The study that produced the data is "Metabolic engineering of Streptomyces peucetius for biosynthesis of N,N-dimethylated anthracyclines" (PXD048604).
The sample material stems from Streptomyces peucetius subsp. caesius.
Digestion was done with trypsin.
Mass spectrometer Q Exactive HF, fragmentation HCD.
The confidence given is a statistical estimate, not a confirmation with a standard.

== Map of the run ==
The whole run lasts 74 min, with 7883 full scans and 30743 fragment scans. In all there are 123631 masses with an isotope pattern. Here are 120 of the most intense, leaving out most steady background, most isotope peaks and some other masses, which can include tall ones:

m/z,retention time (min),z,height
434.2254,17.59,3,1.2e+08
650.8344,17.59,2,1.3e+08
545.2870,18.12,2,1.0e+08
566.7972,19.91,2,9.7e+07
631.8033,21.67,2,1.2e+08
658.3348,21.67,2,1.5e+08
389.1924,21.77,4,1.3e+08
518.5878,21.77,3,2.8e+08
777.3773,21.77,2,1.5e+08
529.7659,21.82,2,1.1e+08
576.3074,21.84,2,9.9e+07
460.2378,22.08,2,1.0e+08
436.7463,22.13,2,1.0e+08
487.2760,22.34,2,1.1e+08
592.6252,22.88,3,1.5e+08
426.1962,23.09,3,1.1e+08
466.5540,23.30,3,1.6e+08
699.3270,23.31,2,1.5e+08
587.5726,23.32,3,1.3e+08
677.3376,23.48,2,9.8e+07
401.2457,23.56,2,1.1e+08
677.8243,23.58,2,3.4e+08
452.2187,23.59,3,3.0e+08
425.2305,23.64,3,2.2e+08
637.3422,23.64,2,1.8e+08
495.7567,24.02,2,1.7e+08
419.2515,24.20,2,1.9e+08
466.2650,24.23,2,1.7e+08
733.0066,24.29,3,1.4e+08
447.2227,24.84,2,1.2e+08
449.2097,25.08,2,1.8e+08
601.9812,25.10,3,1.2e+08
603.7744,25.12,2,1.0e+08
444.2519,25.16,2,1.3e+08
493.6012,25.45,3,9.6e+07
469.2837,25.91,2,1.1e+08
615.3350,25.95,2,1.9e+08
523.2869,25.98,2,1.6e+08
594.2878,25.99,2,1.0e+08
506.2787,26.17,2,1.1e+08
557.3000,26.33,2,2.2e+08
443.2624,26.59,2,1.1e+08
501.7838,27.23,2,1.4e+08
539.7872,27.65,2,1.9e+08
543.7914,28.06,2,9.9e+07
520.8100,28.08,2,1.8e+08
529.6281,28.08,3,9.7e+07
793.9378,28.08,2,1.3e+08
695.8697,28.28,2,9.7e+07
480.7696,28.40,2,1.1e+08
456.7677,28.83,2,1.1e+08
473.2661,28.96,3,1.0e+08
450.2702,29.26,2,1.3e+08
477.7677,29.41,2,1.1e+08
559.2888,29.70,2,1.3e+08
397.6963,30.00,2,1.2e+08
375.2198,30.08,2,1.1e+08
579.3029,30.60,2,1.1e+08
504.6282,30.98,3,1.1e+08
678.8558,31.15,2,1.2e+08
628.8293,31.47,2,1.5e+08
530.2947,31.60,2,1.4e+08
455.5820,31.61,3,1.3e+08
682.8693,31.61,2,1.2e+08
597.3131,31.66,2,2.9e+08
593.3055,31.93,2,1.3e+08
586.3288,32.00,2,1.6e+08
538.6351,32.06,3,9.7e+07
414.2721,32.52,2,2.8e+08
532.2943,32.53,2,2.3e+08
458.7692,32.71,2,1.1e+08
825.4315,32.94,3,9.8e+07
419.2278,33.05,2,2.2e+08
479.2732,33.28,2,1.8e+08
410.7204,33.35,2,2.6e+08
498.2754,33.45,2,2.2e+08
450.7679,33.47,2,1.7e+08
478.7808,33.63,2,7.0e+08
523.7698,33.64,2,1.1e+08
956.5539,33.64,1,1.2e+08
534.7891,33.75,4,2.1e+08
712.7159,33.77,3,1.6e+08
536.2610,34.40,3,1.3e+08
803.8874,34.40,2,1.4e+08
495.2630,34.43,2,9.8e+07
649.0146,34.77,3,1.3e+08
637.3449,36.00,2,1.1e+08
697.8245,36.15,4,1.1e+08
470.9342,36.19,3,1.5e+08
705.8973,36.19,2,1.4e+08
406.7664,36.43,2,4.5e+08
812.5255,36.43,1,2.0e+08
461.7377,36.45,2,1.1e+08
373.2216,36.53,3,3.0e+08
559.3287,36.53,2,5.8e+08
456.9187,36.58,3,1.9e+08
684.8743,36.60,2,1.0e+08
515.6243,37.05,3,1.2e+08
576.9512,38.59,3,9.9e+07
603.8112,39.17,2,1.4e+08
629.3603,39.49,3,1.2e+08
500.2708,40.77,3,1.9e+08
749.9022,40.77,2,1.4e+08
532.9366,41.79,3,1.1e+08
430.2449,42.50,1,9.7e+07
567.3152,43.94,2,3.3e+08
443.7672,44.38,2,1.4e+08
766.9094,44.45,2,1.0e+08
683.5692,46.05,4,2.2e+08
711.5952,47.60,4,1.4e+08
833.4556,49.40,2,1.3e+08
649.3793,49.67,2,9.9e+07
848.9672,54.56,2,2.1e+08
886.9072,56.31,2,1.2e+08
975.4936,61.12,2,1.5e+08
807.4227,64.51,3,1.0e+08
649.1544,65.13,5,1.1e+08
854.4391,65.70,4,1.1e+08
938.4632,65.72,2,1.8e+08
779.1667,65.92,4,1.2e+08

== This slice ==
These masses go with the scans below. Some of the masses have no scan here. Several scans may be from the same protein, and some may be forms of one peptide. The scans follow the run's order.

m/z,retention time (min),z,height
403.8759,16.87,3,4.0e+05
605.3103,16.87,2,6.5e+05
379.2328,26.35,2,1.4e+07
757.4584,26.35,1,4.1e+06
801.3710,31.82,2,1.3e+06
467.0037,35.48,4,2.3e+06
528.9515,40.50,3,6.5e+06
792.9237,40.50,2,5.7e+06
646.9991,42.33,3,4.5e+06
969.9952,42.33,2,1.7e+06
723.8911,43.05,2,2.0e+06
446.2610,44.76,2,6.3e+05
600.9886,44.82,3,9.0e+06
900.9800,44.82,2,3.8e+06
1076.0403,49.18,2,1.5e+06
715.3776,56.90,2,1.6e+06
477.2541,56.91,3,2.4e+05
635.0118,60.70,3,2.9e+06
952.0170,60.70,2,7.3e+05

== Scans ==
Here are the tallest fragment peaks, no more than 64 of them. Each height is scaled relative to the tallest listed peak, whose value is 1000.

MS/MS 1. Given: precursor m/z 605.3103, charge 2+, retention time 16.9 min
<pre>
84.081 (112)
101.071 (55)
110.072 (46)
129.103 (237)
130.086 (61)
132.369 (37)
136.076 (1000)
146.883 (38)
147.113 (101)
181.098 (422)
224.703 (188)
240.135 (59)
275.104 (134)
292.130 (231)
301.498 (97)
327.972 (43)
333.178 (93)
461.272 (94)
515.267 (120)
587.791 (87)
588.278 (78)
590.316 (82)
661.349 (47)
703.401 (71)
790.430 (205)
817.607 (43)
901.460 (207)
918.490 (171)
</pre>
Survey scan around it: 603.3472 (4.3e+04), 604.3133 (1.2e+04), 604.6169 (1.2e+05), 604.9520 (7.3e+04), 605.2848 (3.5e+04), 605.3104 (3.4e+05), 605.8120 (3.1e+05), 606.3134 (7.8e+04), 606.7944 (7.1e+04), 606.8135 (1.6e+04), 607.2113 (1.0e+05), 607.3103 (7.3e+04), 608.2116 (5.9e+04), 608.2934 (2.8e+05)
What it could be:
1. YQQSLEKGEK [confident, 99%]
Annotated peaks:
* 84.081 = Imm-K-NH3
* 101.071 = Imm-Q
* 129.103 = y1-H2O
* 130.086 = y1-NH3
* 136.076 = Imm-Y
* 147.113 = y1
* 275.104 = b2-NH3
* 292.130 = b2
* 333.178 = y3
* 461.272 = y4
* 515.267 = y9-NH3(2+)
* 590.316 = y5
* 703.401 = y6
* 790.430 = y7
* 901.460 = y8-NH3
* 918.490 = y8

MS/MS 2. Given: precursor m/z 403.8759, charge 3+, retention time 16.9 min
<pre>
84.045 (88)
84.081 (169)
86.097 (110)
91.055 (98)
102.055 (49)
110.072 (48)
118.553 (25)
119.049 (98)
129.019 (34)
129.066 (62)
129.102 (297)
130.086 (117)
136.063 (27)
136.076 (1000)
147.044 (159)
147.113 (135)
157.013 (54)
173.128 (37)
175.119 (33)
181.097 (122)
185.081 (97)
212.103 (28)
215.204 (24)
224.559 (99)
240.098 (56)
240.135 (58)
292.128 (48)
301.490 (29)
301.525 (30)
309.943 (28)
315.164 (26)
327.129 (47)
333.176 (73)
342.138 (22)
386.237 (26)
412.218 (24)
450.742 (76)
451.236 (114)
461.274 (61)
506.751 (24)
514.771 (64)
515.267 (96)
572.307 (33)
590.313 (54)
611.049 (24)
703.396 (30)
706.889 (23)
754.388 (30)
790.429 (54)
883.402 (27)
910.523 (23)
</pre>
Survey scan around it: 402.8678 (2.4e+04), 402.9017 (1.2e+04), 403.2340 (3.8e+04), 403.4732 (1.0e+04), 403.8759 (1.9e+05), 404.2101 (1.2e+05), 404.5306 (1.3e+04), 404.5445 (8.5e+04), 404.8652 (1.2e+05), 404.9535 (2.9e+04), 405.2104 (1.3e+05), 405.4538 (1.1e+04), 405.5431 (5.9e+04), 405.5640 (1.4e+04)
The same neutral mass as scan 1, in a different charge state and at about the same time. Shared peaks include that scan's b2, y1, y3, y4, y5, y6 and y7.
What it could be:
1. YQQSLEKGEK [confident, 99%]
Annotated peaks:
* 84.045 = Imm-E-H2O
* 84.081 = Imm-K-NH3
* 86.097 = Imm-L/I
* 102.055 = Imm-E
* 129.102 = y1-H2O
* 130.086 = y1-NH3
* 136.076 = Imm-Y
* 147.113 = y1
* 292.128 = b2
* 315.164 = y3-H2O
* 333.176 = y3
* 450.742 = y8-H2O(2+)
* 451.236 = y8-NH3(2+)
* 461.274 = y4
* 514.771 = y9-H2O(2+)
* 515.267 = y9-NH3(2+)
* 572.307 = y5-H2O
* 590.313 = y5
* 703.396 = y6
* 790.429 = y7

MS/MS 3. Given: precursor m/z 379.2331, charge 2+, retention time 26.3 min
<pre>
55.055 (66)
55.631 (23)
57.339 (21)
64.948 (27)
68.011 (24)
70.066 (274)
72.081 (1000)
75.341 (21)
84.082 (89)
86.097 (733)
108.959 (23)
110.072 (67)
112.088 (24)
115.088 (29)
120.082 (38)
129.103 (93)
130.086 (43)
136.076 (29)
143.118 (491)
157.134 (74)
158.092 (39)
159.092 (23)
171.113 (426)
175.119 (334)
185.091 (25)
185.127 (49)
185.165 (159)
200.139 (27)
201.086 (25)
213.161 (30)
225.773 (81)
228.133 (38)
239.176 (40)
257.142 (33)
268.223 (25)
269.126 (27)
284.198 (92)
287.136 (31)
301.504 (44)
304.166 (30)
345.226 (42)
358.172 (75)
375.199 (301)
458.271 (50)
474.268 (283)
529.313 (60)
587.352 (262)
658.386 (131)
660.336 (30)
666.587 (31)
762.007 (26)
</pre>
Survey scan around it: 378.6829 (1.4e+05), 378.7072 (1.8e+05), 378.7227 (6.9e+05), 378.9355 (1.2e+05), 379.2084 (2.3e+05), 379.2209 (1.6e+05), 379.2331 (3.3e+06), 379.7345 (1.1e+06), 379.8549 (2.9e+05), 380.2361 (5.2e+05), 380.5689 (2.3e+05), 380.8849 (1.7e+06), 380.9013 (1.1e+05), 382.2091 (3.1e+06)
What it could be:
1. VALVAER [confident, 99%]
Annotated peaks:
* 72.081 = Imm-V
* 86.097 = Imm-L/I
* 112.088 = Imm-R-NH3
* 143.118 = a2
* 157.134 = int AL-CO
* 158.092 = y1-NH3
* 171.113 = b2
* 175.119 = y1
* 185.127 = int AL
* 185.165 = int LV-CO
* 201.086 = int AE
* 213.161 = int LV
* 284.198 = b3
* 287.136 = y2-NH3
* 358.172 = y3-NH3
* 375.199 = y3
* 474.268 = y4
* 587.352 = y5
* 658.386 = y6

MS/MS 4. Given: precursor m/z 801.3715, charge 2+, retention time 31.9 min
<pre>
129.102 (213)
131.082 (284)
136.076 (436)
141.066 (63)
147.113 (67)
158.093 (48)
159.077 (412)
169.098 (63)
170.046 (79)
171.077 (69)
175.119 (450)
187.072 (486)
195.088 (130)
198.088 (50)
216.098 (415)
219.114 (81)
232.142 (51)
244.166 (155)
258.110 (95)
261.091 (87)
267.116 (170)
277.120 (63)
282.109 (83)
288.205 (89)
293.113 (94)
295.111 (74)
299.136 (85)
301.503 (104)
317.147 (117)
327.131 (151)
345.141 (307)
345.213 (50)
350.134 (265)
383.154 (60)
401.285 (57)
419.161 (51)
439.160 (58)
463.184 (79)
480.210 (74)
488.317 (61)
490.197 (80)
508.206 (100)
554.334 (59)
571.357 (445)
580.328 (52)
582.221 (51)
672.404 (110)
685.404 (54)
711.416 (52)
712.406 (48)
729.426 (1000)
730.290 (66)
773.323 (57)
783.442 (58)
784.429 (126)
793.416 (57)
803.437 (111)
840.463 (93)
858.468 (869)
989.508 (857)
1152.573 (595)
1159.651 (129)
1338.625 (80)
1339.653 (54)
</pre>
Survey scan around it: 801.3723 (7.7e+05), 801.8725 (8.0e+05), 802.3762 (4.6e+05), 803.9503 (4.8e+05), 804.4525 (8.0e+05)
What it could be: no confident match

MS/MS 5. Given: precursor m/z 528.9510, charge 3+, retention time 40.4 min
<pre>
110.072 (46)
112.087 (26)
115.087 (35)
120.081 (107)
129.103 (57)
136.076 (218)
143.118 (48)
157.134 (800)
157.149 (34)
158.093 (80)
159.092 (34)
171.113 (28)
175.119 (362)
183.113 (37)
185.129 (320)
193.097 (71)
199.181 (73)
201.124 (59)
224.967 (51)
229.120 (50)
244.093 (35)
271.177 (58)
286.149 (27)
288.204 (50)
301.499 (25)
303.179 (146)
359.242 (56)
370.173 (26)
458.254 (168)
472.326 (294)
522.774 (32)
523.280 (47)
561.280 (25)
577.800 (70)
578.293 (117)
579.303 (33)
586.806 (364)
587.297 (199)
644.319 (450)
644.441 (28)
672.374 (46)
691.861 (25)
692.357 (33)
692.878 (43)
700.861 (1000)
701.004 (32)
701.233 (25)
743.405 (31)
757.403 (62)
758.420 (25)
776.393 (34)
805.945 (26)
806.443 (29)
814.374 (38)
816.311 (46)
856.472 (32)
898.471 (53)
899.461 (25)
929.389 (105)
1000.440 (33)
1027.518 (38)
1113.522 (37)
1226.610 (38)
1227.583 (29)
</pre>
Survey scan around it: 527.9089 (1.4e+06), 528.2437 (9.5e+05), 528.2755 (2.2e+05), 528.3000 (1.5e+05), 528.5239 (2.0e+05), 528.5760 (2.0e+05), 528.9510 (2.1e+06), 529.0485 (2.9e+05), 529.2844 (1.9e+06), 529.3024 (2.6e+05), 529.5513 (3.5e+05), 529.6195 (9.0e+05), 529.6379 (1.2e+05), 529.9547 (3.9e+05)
What it could be:
1. ALLDQEGRDDLALR [confident, 99%]
Annotated peaks:
* 112.087 = Imm-R-NH3
* 157.134 = a2
* 158.093 = y1-NH3
* 175.119 = y1
* 185.129 = b2
* 201.124 = int LD-CO
* 229.120 = int LD
* 244.093 = int DQ
* 271.177 = y2-NH3
* 288.204 = y2
* 359.242 = y3
* 458.254 = y8(2+)
* 472.326 = y4
* 522.774 = y9(2+)
* 523.280 = p-NH3(3+)
* 577.800 = y10-H2O(2+)
* 578.293 = y10-NH3(2+)
* 586.806 = y10(2+)
* 644.319 = y11(2+)
* 691.861 = y12-H2O(2+)
* 692.357 = y12-H2O(2+) 13C
* 700.861 = y12(2+)
* 757.403 = y13(2+)
* 898.471 = y8-NH3
* 1027.518 = y9-NH3
* 1113.522 = b10
* 1226.610 = b11

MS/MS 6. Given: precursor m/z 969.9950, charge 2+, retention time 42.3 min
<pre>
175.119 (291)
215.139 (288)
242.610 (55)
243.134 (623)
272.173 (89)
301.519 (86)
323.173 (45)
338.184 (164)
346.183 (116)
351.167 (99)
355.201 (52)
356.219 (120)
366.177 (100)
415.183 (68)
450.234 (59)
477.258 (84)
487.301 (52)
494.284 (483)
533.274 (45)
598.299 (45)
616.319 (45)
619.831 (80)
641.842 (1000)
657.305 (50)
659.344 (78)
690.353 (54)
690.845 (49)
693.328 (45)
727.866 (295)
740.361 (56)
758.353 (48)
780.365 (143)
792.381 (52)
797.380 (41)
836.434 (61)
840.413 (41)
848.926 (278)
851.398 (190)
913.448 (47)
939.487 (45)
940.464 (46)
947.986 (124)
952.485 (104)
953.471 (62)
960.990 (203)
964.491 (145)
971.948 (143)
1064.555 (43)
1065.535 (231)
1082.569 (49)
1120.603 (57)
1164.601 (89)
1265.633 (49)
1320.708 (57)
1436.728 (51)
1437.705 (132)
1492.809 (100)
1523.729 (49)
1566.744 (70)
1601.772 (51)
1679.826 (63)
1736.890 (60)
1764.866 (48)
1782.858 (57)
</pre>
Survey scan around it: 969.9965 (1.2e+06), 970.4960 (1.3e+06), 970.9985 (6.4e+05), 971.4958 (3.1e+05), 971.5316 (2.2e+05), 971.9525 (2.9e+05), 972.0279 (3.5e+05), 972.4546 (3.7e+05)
What it could be:
1. IEIEGDTVTLASTDRYR [confident, 99%]
Annotated peaks:
* 175.119 = y1
* 215.139 = a2
* 243.134 = b2
* 338.184 = y2
* 356.219 = b3
* 415.183 = int IEGD
* 477.258 = y3-NH3
* 494.284 = y3
* 533.274 = y9-NH3(2+)
* 641.842 = y11(2+)
* 657.305 = b6
* 690.353 = y12-H2O(2+)
* 690.845 = y12-NH3(2+)
* 693.328 = y5-NH3
* 727.866 = y13(2+)
* 758.353 = b7
* 780.365 = y6-NH3
* 792.381 = y14(2+)
* 797.380 = y6
* 840.413 = y15-NH3(2+)
* 848.926 = y15(2+)
* 851.398 = y7-NH3
* 913.448 = y16(2+)
* 940.464 = b9-H2O
* 960.990 = p-H2O(2+)
* 964.491 = y8-NH3
* 1064.555 = y9-H2O
* 1065.535 = y9-NH3
* 1082.569 = y9
* 1164.601 = y10-NH3
* 1265.633 = y11-NH3
* 1436.728 = y13-H2O
* 1437.705 = y13-NH3
* 1566.744 = y14-NH3
* 1601.772 = b15
* 1679.826 = y15-NH3
* 1764.866 = b16

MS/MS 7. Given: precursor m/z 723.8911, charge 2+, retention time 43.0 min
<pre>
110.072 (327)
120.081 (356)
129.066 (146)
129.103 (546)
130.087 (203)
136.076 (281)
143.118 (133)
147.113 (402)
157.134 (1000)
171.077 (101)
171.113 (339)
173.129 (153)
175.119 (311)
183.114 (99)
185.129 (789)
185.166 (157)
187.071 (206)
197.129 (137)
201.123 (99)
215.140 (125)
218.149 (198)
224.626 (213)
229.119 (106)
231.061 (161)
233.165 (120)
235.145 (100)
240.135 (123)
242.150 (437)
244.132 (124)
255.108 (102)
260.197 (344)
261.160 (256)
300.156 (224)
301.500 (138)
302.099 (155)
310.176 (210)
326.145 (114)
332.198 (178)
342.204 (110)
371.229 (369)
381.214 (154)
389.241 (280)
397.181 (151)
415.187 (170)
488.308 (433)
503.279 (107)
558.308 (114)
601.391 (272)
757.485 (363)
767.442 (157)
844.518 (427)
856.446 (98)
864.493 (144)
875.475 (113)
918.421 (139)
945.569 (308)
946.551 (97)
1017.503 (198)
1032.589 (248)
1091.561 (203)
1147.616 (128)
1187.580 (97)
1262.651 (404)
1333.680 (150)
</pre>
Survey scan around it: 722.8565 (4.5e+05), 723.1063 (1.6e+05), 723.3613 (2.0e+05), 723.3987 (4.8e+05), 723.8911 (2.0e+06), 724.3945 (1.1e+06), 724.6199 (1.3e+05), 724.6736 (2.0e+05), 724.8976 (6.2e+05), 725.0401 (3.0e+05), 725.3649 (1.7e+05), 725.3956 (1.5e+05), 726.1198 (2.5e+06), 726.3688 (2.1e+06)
What it could be:
1. IADDSTSGVIVELK [confident, 99%]
Annotated peaks:
* 129.103 = y1-H2O
* 130.087 = y1-NH3
* 147.113 = y1
* 157.134 = a2
* 185.129 = b2
* 187.071 = int AD
* 201.123 = int VE-CO
* 229.119 = int VE
* 231.061 = int DD
* 244.132 = int SGV
* 260.197 = y2
* 300.156 = b3
* 302.099 = int ADD
* 342.204 = int IVE
* 371.229 = y3-H2O
* 389.241 = y3
* 415.187 = b4
* 488.308 = y4
* 601.391 = y5
* 757.485 = y7
* 844.518 = y8
* 945.569 = y9
* 1032.589 = y10
* 1147.616 = y11
* 1187.580 = b12
* 1262.651 = y12
* 1333.680 = y13

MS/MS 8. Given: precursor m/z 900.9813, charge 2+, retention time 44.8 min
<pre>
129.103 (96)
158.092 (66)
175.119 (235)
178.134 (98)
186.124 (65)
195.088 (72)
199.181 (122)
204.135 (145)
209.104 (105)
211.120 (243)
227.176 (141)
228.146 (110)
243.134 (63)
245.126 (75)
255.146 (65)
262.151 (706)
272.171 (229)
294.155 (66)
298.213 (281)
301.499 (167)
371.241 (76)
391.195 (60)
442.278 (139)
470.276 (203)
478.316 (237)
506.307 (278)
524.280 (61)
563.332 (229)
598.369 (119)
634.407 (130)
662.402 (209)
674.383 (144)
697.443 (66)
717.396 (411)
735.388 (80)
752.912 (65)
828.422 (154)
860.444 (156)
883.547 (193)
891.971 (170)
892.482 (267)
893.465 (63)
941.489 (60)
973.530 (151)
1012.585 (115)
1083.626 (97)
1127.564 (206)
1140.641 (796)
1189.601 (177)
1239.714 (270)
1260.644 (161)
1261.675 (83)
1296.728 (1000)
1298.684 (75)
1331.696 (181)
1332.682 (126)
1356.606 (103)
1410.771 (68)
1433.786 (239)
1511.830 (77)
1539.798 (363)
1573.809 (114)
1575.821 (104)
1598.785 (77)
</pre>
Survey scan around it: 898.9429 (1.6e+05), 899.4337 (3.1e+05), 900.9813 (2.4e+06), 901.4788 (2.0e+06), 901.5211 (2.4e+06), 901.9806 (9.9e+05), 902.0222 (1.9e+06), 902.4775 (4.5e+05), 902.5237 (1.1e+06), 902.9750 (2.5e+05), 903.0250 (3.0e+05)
What it could be:
1. ARLEAASELGEVALESR [confident, 99%]
Annotated peaks:
* 158.092 = y1-NH3
* 175.119 = y1
* 211.120 = b2-NH3
* 228.146 = b2
* 245.126 = y2-NH3
* 262.151 = y2
* 391.195 = y3
* 442.278 = a4
* 470.276 = b4
* 524.280 = b5-NH3
* 674.383 = y6
* 828.422 = b8
* 860.444 = y8
* 891.971 = p-H2O(2+)
* 973.530 = y9
* 1127.564 = b11
* 1189.601 = y11
* 1260.644 = y12
* 1331.696 = y13
* 1410.771 = b14
* 1539.798 = b15
* 1573.809 = y15

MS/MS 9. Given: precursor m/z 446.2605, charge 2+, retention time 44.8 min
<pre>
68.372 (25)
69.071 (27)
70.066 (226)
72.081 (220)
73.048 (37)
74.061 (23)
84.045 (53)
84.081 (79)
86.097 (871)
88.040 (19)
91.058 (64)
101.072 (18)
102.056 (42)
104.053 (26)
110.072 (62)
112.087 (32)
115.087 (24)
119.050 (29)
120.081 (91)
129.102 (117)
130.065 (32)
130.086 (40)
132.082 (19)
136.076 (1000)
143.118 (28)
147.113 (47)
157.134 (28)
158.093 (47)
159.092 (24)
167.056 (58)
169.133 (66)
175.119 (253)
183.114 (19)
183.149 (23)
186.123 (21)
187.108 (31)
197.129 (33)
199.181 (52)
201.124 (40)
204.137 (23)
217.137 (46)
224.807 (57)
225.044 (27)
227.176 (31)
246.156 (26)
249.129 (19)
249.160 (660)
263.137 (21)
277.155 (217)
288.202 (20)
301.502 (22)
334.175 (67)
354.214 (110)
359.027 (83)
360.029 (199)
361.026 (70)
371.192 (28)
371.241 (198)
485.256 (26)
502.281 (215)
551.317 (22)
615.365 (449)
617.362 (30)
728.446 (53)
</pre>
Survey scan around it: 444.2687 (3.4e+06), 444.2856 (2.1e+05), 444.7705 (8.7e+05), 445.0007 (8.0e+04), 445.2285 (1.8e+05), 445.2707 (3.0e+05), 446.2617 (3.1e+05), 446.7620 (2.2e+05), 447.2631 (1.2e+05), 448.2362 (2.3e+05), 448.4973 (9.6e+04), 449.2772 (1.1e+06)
What it could be:
1. YLIMPVR [confident, 99%]
Annotated peaks:
* 70.066 = Imm-P
* 72.081 = Imm-V
* 86.097 = Imm-L/I
* 104.053 = Imm-M
* 112.087 = Imm-R-NH3
* 136.076 = Imm-Y
* 158.093 = y1-NH3
* 169.133 = int PV-CO
* 175.119 = y1
* 197.129 = int PV
* 199.181 = int LI-CO
* 227.176 = int LI
* 249.160 = a2
* 277.155 = b2
* 354.214 = y3-NH3
* 371.241 = y3
* 485.256 = y4-NH3
* 502.281 = y4
* 615.365 = y5
* 728.446 = y6

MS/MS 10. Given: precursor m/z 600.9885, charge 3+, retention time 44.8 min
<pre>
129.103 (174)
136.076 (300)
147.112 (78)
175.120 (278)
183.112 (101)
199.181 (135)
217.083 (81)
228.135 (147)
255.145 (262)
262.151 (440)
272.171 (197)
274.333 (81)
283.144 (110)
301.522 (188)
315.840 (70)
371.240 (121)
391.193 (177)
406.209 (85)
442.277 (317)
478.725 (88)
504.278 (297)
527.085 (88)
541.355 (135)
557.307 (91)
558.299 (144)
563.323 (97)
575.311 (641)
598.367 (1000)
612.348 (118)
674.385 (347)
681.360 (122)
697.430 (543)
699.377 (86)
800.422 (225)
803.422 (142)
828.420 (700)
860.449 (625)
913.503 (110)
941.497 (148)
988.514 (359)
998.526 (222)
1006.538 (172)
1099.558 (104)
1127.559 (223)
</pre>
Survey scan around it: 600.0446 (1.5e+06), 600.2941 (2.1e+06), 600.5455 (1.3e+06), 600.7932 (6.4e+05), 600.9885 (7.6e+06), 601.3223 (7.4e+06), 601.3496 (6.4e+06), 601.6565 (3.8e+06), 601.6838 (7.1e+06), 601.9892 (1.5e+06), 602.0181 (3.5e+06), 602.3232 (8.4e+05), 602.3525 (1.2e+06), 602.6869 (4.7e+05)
The same neutral mass as scan 8, in a different charge state and at about the same time. The peaks in common include scan 8's b8, b11, y1, y2, y3, y6 and y8.
What it could be:
1. ARLEAASELGEVALESR [confident, 99%]
Annotated peaks:
* 175.120 = y1
* 217.083 = int SE
* 262.151 = y2
* 391.193 = y3
* 504.278 = y4
* 557.307 = y5-H2O
* 575.311 = y5
* 612.348 = b6
* 674.385 = y6
* 681.360 = b7-H2O
* 699.377 = b7
* 800.422 = a8
* 803.422 = y7
* 828.420 = b8
* 860.449 = y8
* 941.497 = b9
* 998.526 = b10
* 1127.559 = b11

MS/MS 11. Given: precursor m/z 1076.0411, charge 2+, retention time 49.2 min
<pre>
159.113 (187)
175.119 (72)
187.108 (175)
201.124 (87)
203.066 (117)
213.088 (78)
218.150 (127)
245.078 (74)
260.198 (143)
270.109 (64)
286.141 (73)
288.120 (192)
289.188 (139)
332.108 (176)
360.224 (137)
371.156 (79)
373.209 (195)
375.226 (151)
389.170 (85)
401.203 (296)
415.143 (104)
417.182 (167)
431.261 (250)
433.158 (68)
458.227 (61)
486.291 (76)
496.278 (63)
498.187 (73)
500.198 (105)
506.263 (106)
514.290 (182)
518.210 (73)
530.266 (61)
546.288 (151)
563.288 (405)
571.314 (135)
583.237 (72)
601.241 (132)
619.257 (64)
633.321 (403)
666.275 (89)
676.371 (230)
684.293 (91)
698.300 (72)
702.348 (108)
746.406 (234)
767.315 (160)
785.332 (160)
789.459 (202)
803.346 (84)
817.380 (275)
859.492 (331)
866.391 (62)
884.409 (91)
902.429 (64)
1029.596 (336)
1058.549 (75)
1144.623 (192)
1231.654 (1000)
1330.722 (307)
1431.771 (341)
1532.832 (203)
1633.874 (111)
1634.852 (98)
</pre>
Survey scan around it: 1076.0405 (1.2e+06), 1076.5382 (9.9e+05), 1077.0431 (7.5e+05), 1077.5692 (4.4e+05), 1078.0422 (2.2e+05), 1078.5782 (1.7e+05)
What it could be:
1. SVSDETTTVSDGILLSDAAAAK [tentative, 50%]
2. SVSDETTTVSDGIILSDAAAAK [tentative, 50%]
Leucine and isoleucine cannot be told apart here.
Annotated peaks for the first candidate:
* 159.113 = a2
* 187.108 = b2
* 201.124 = y2-NH3
* 203.066 = int SD
* 218.150 = y2
* 245.078 = int DE
* 286.141 = int DGI
* 289.188 = y3
* 332.108 = int SDE
* 360.224 = y4
* 371.156 = b4-H2O
* 389.170 = b4
* 431.261 = y5
* 433.158 = int SDET
* 500.198 = b5-H2O
* 518.210 = b5
* 546.288 = y6
* 601.241 = b6-H2O
* 619.257 = b6
* 633.321 = y7
* 746.406 = y8
* 803.346 = b8-H2O
* 859.492 = y9
* 1029.596 = y11
* 1144.623 = y12
* 1231.654 = y13
* 1330.722 = y14
* 1431.771 = y15
* 1532.832 = y16
* 1633.874 = y17

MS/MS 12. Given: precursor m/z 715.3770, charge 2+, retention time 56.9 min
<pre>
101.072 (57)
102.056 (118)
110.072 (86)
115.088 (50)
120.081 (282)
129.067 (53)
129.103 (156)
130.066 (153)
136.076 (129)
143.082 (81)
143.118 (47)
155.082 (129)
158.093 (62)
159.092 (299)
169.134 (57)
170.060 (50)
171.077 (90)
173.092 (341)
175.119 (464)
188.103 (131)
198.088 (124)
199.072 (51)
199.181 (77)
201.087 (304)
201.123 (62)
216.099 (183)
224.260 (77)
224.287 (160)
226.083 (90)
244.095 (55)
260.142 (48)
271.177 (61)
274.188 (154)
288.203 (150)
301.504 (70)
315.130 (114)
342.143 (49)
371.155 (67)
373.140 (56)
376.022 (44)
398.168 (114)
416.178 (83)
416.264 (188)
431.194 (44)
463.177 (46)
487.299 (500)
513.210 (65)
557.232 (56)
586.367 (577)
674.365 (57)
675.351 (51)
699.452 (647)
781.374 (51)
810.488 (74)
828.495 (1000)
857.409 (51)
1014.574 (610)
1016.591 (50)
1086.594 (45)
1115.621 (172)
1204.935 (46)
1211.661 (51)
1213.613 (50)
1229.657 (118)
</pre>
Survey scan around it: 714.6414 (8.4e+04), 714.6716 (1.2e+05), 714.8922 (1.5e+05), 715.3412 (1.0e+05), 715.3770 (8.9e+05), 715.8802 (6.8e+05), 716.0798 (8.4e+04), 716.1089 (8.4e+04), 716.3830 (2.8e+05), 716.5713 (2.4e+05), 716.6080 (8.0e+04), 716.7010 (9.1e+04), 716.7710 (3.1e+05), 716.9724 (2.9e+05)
What it could be:
1. AENTWELVAQLR [confident, 99%]
Annotated peaks:
* 101.072 = Imm-Q
* 102.056 = Imm-E
* 158.093 = y1-NH3
* 159.092 = Imm-W
* 173.092 = a2
* 175.119 = y1
* 188.103 = int NT-CO
* 198.088 = int NT-H2O
* 201.087 = b2
* 216.099 = int NT
* 226.083 = int EN-H2O
* 244.095 = int EN
* 271.177 = y2-NH3
* 288.203 = y2
* 315.130 = b3
* 398.168 = b4-H2O
* 416.178 = b4
* 416.264 = y3
* 487.299 = y4
* 586.367 = y5
* 699.452 = y6
* 810.488 = y7-H2O
* 828.495 = y7
* 1014.574 = y8
* 1115.621 = y9
* 1211.661 = y10-H2O
* 1229.657 = y10

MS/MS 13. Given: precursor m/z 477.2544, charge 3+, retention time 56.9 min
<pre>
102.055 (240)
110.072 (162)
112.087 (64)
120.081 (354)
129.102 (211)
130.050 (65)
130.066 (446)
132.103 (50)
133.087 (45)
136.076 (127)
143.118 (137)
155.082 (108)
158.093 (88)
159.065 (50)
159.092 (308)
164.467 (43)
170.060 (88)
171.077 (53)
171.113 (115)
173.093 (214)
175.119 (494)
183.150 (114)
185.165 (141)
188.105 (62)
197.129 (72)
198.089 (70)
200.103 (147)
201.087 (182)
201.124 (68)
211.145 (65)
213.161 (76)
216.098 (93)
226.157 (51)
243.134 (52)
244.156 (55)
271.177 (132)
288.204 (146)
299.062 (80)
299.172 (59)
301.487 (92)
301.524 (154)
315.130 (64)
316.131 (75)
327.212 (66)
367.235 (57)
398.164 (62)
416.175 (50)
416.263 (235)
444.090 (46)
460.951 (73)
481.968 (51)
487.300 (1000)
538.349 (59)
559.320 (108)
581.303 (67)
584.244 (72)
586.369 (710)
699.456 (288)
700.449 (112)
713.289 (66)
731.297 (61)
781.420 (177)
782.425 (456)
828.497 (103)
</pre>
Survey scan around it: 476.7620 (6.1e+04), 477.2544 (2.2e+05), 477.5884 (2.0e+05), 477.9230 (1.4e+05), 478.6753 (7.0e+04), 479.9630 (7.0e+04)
The same neutral mass as scan 12, in a different charge state and at about the same time. Recurring here: scan 12's b4, y1, y2, y3, y4, y5, y6 and y7.
What it could be:
1. AENTWELVAQLR [confident, 99%]
Annotated peaks:
* 102.055 = Imm-E
* 112.087 = Imm-R-NH3
* 143.118 = int VA-CO
* 158.093 = y1-NH3
* 159.092 = Imm-W
* 171.113 = int VA
* 173.093 = a2
* 175.119 = y1
* 185.165 = int LV-CO
* 188.105 = int NT-CO
* 198.089 = int NT-H2O
* 200.103 = int AQ
* 201.087 = b2
* 213.161 = int LV
* 216.098 = int NT
* 243.134 = int EL
* 244.156 = y4(2+)
* 271.177 = y2-NH3
* 288.204 = y2
* 299.172 = int VAQ
* 315.130 = b3
* 316.131 = int WE
* 398.164 = b4-H2O
* 416.175 = b4
* 416.263 = y3
* 487.300 = y4
* 584.244 = b5-H2O
* 586.369 = y5
* 699.456 = y6
* 713.289 = b6-H2O
* 731.297 = b6
* 828.497 = y7

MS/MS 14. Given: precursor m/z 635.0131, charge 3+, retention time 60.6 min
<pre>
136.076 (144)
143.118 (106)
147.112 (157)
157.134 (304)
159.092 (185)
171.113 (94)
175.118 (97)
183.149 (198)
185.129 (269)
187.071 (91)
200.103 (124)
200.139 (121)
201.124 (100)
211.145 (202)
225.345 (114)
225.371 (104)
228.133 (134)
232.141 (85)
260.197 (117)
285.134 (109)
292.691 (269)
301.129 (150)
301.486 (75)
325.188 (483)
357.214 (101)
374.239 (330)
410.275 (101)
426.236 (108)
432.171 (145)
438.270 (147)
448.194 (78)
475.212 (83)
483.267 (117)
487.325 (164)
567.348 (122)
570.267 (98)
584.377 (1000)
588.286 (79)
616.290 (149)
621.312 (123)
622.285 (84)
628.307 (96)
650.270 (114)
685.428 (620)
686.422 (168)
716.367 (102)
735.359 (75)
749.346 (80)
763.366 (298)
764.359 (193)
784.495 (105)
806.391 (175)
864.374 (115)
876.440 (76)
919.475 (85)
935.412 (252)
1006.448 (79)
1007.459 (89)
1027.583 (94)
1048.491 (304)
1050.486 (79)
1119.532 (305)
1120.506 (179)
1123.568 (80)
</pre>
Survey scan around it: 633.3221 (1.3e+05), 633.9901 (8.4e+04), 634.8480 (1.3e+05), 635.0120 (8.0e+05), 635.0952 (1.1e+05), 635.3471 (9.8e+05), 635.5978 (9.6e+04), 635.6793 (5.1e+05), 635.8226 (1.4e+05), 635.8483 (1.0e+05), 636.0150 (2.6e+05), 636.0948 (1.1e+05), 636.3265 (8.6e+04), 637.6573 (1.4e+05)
What it could be:
1. IAMYHFLGDAVTPLNLK [confident, 99%]
Annotated peaks:
* 136.076 = Imm-Y
* 143.118 = int LG-CO
* 147.112 = y1
* 157.134 = a2
* 171.113 = int LG
* 183.149 = int PL-CO
* 185.129 = b2
* 187.071 = int DA
* 200.139 = int LN-CO
* 201.124 = int VT
* 211.145 = int PL
* 228.133 = int LN
* 260.197 = y2
* 285.134 = int HF
* 292.691 = y5(2+)
* 301.129 = int YH
* 325.188 = int PLN
* 357.214 = y3-NH3
* 374.239 = y3
* 426.236 = int TPLN
* 432.171 = int MYH
* 438.270 = int PLNL
* 487.325 = y4
* 567.348 = y5-NH3
* 584.377 = y5
* 616.290 = b5
* 685.428 = y6
* 763.366 = b6
* 784.495 = y7
* 876.440 = b7
* 1027.583 = y10
* 1048.491 = b9
* 1119.532 = b10

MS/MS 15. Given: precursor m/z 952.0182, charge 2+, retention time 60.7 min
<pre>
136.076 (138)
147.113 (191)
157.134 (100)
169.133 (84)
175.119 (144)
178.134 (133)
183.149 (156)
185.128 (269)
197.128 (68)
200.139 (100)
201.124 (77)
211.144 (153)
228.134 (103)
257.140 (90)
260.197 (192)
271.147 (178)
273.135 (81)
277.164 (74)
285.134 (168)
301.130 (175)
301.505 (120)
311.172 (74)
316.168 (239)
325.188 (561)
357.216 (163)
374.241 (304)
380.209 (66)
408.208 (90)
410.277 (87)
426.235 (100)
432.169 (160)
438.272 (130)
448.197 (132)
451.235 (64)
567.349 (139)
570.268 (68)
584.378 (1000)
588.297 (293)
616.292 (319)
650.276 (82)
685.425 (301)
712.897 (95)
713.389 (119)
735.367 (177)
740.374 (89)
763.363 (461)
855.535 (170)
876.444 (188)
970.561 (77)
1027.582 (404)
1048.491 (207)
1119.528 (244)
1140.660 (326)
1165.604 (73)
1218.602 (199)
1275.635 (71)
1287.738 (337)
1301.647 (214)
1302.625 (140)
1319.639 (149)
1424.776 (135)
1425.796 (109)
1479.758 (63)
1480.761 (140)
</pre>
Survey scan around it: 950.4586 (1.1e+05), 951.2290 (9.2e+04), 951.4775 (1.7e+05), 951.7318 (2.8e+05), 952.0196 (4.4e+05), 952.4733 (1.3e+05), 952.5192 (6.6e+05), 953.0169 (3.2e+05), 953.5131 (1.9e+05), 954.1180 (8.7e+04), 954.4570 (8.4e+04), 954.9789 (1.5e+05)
The same neutral mass as scan 14, at another charge and at about the same time. The peaks in common include scan 14's b9, b10, y1, y2, y3, y5, y6 and y10.
What it could be:
1. IAMYHFLGDAVTPLNLK [confident, 99%]
Annotated peaks:
* 136.076 = Imm-Y
* 147.113 = y1
* 157.134 = a2
* 183.149 = int PL-CO
* 185.128 = b2
* 200.139 = int LN-CO
* 201.124 = int VT
* 211.144 = int PL
* 228.134 = int LN
* 257.140 = int HF-CO
* 260.197 = y2
* 273.135 = int YH-CO
* 285.134 = int HF
* 301.130 = int YH
* 316.168 = b3
* 325.188 = int PLN
* 357.216 = y3-NH3
* 374.241 = y3
* 426.235 = int TPLN
* 432.169 = int MYH
* 438.272 = int PLNL
* 448.197 = int YHF
* 567.349 = y5-NH3
* 584.378 = y5
* 588.297 = a5
* 616.292 = b5
* 685.425 = y6
* 712.897 = y13(2+)
* 735.367 = a6
* 763.363 = b6
* 855.535 = y8
* 876.444 = b7
* 970.561 = y9
* 1027.582 = y10
* 1048.491 = b9
* 1119.528 = b10
* 1140.660 = y11
* 1218.602 = b11
* 1287.738 = y12
* 1301.647 = b12-H2O
* 1319.639 = b12
* 1424.776 = y13

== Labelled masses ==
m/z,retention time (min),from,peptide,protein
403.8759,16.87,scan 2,YQQSLEKGEK,-
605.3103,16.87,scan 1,YQQSLEKGEK,-
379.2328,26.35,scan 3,VALVAER,dnaN
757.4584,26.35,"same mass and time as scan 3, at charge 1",VALVAER,dnaN
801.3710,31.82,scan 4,unknown,-
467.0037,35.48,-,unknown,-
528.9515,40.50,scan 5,ALLDQEGRDDLALR,Iron-sulfur cluster assembly accessory protein (A0ABY6I3Z3)
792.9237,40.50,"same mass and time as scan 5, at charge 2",ALLDQEGRDDLALR,Iron-sulfur cluster assembly accessory protein (A0ABY6I3Z3)
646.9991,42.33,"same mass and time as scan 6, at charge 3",IEIEGDTVTLASTDRYR,dnaN
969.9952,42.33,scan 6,IEIEGDTVTLASTDRYR,dnaN
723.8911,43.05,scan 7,IADDSTSGVIVELK,-
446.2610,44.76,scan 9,YLIMPVR,dnaN
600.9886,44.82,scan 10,ARLEAASELGEVALESR,-
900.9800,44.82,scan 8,ARLEAASELGEVALESR,-
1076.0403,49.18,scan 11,SVSDETTTVSDGILLSDAAAAK (I or L uncertain),Iron-sulfur cluster assembly accessory protein (A0ABY6I3Z3)
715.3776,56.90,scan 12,AENTWELVAQLR,-
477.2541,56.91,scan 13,AENTWELVAQLR,-
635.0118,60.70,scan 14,IAMYHFLGDAVTPLNLK,-
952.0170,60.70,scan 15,IAMYHFLGDAVTPLNLK,-

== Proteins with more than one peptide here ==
- Scans 3, 6 and 9: 3 peptides of Beta sliding clamp (dnaN, A0ABY6IBE1). These scans cover residues 157-173, 273-279 and 367-373 of its 376 residues.
- Scans 5 and 11: 2 peptides of Iron-sulfur cluster assembly accessory protein (OGH68_09495, A0ABY6I3Z3). These scans cover residues 2-23 and 26-39 of its 118 residues.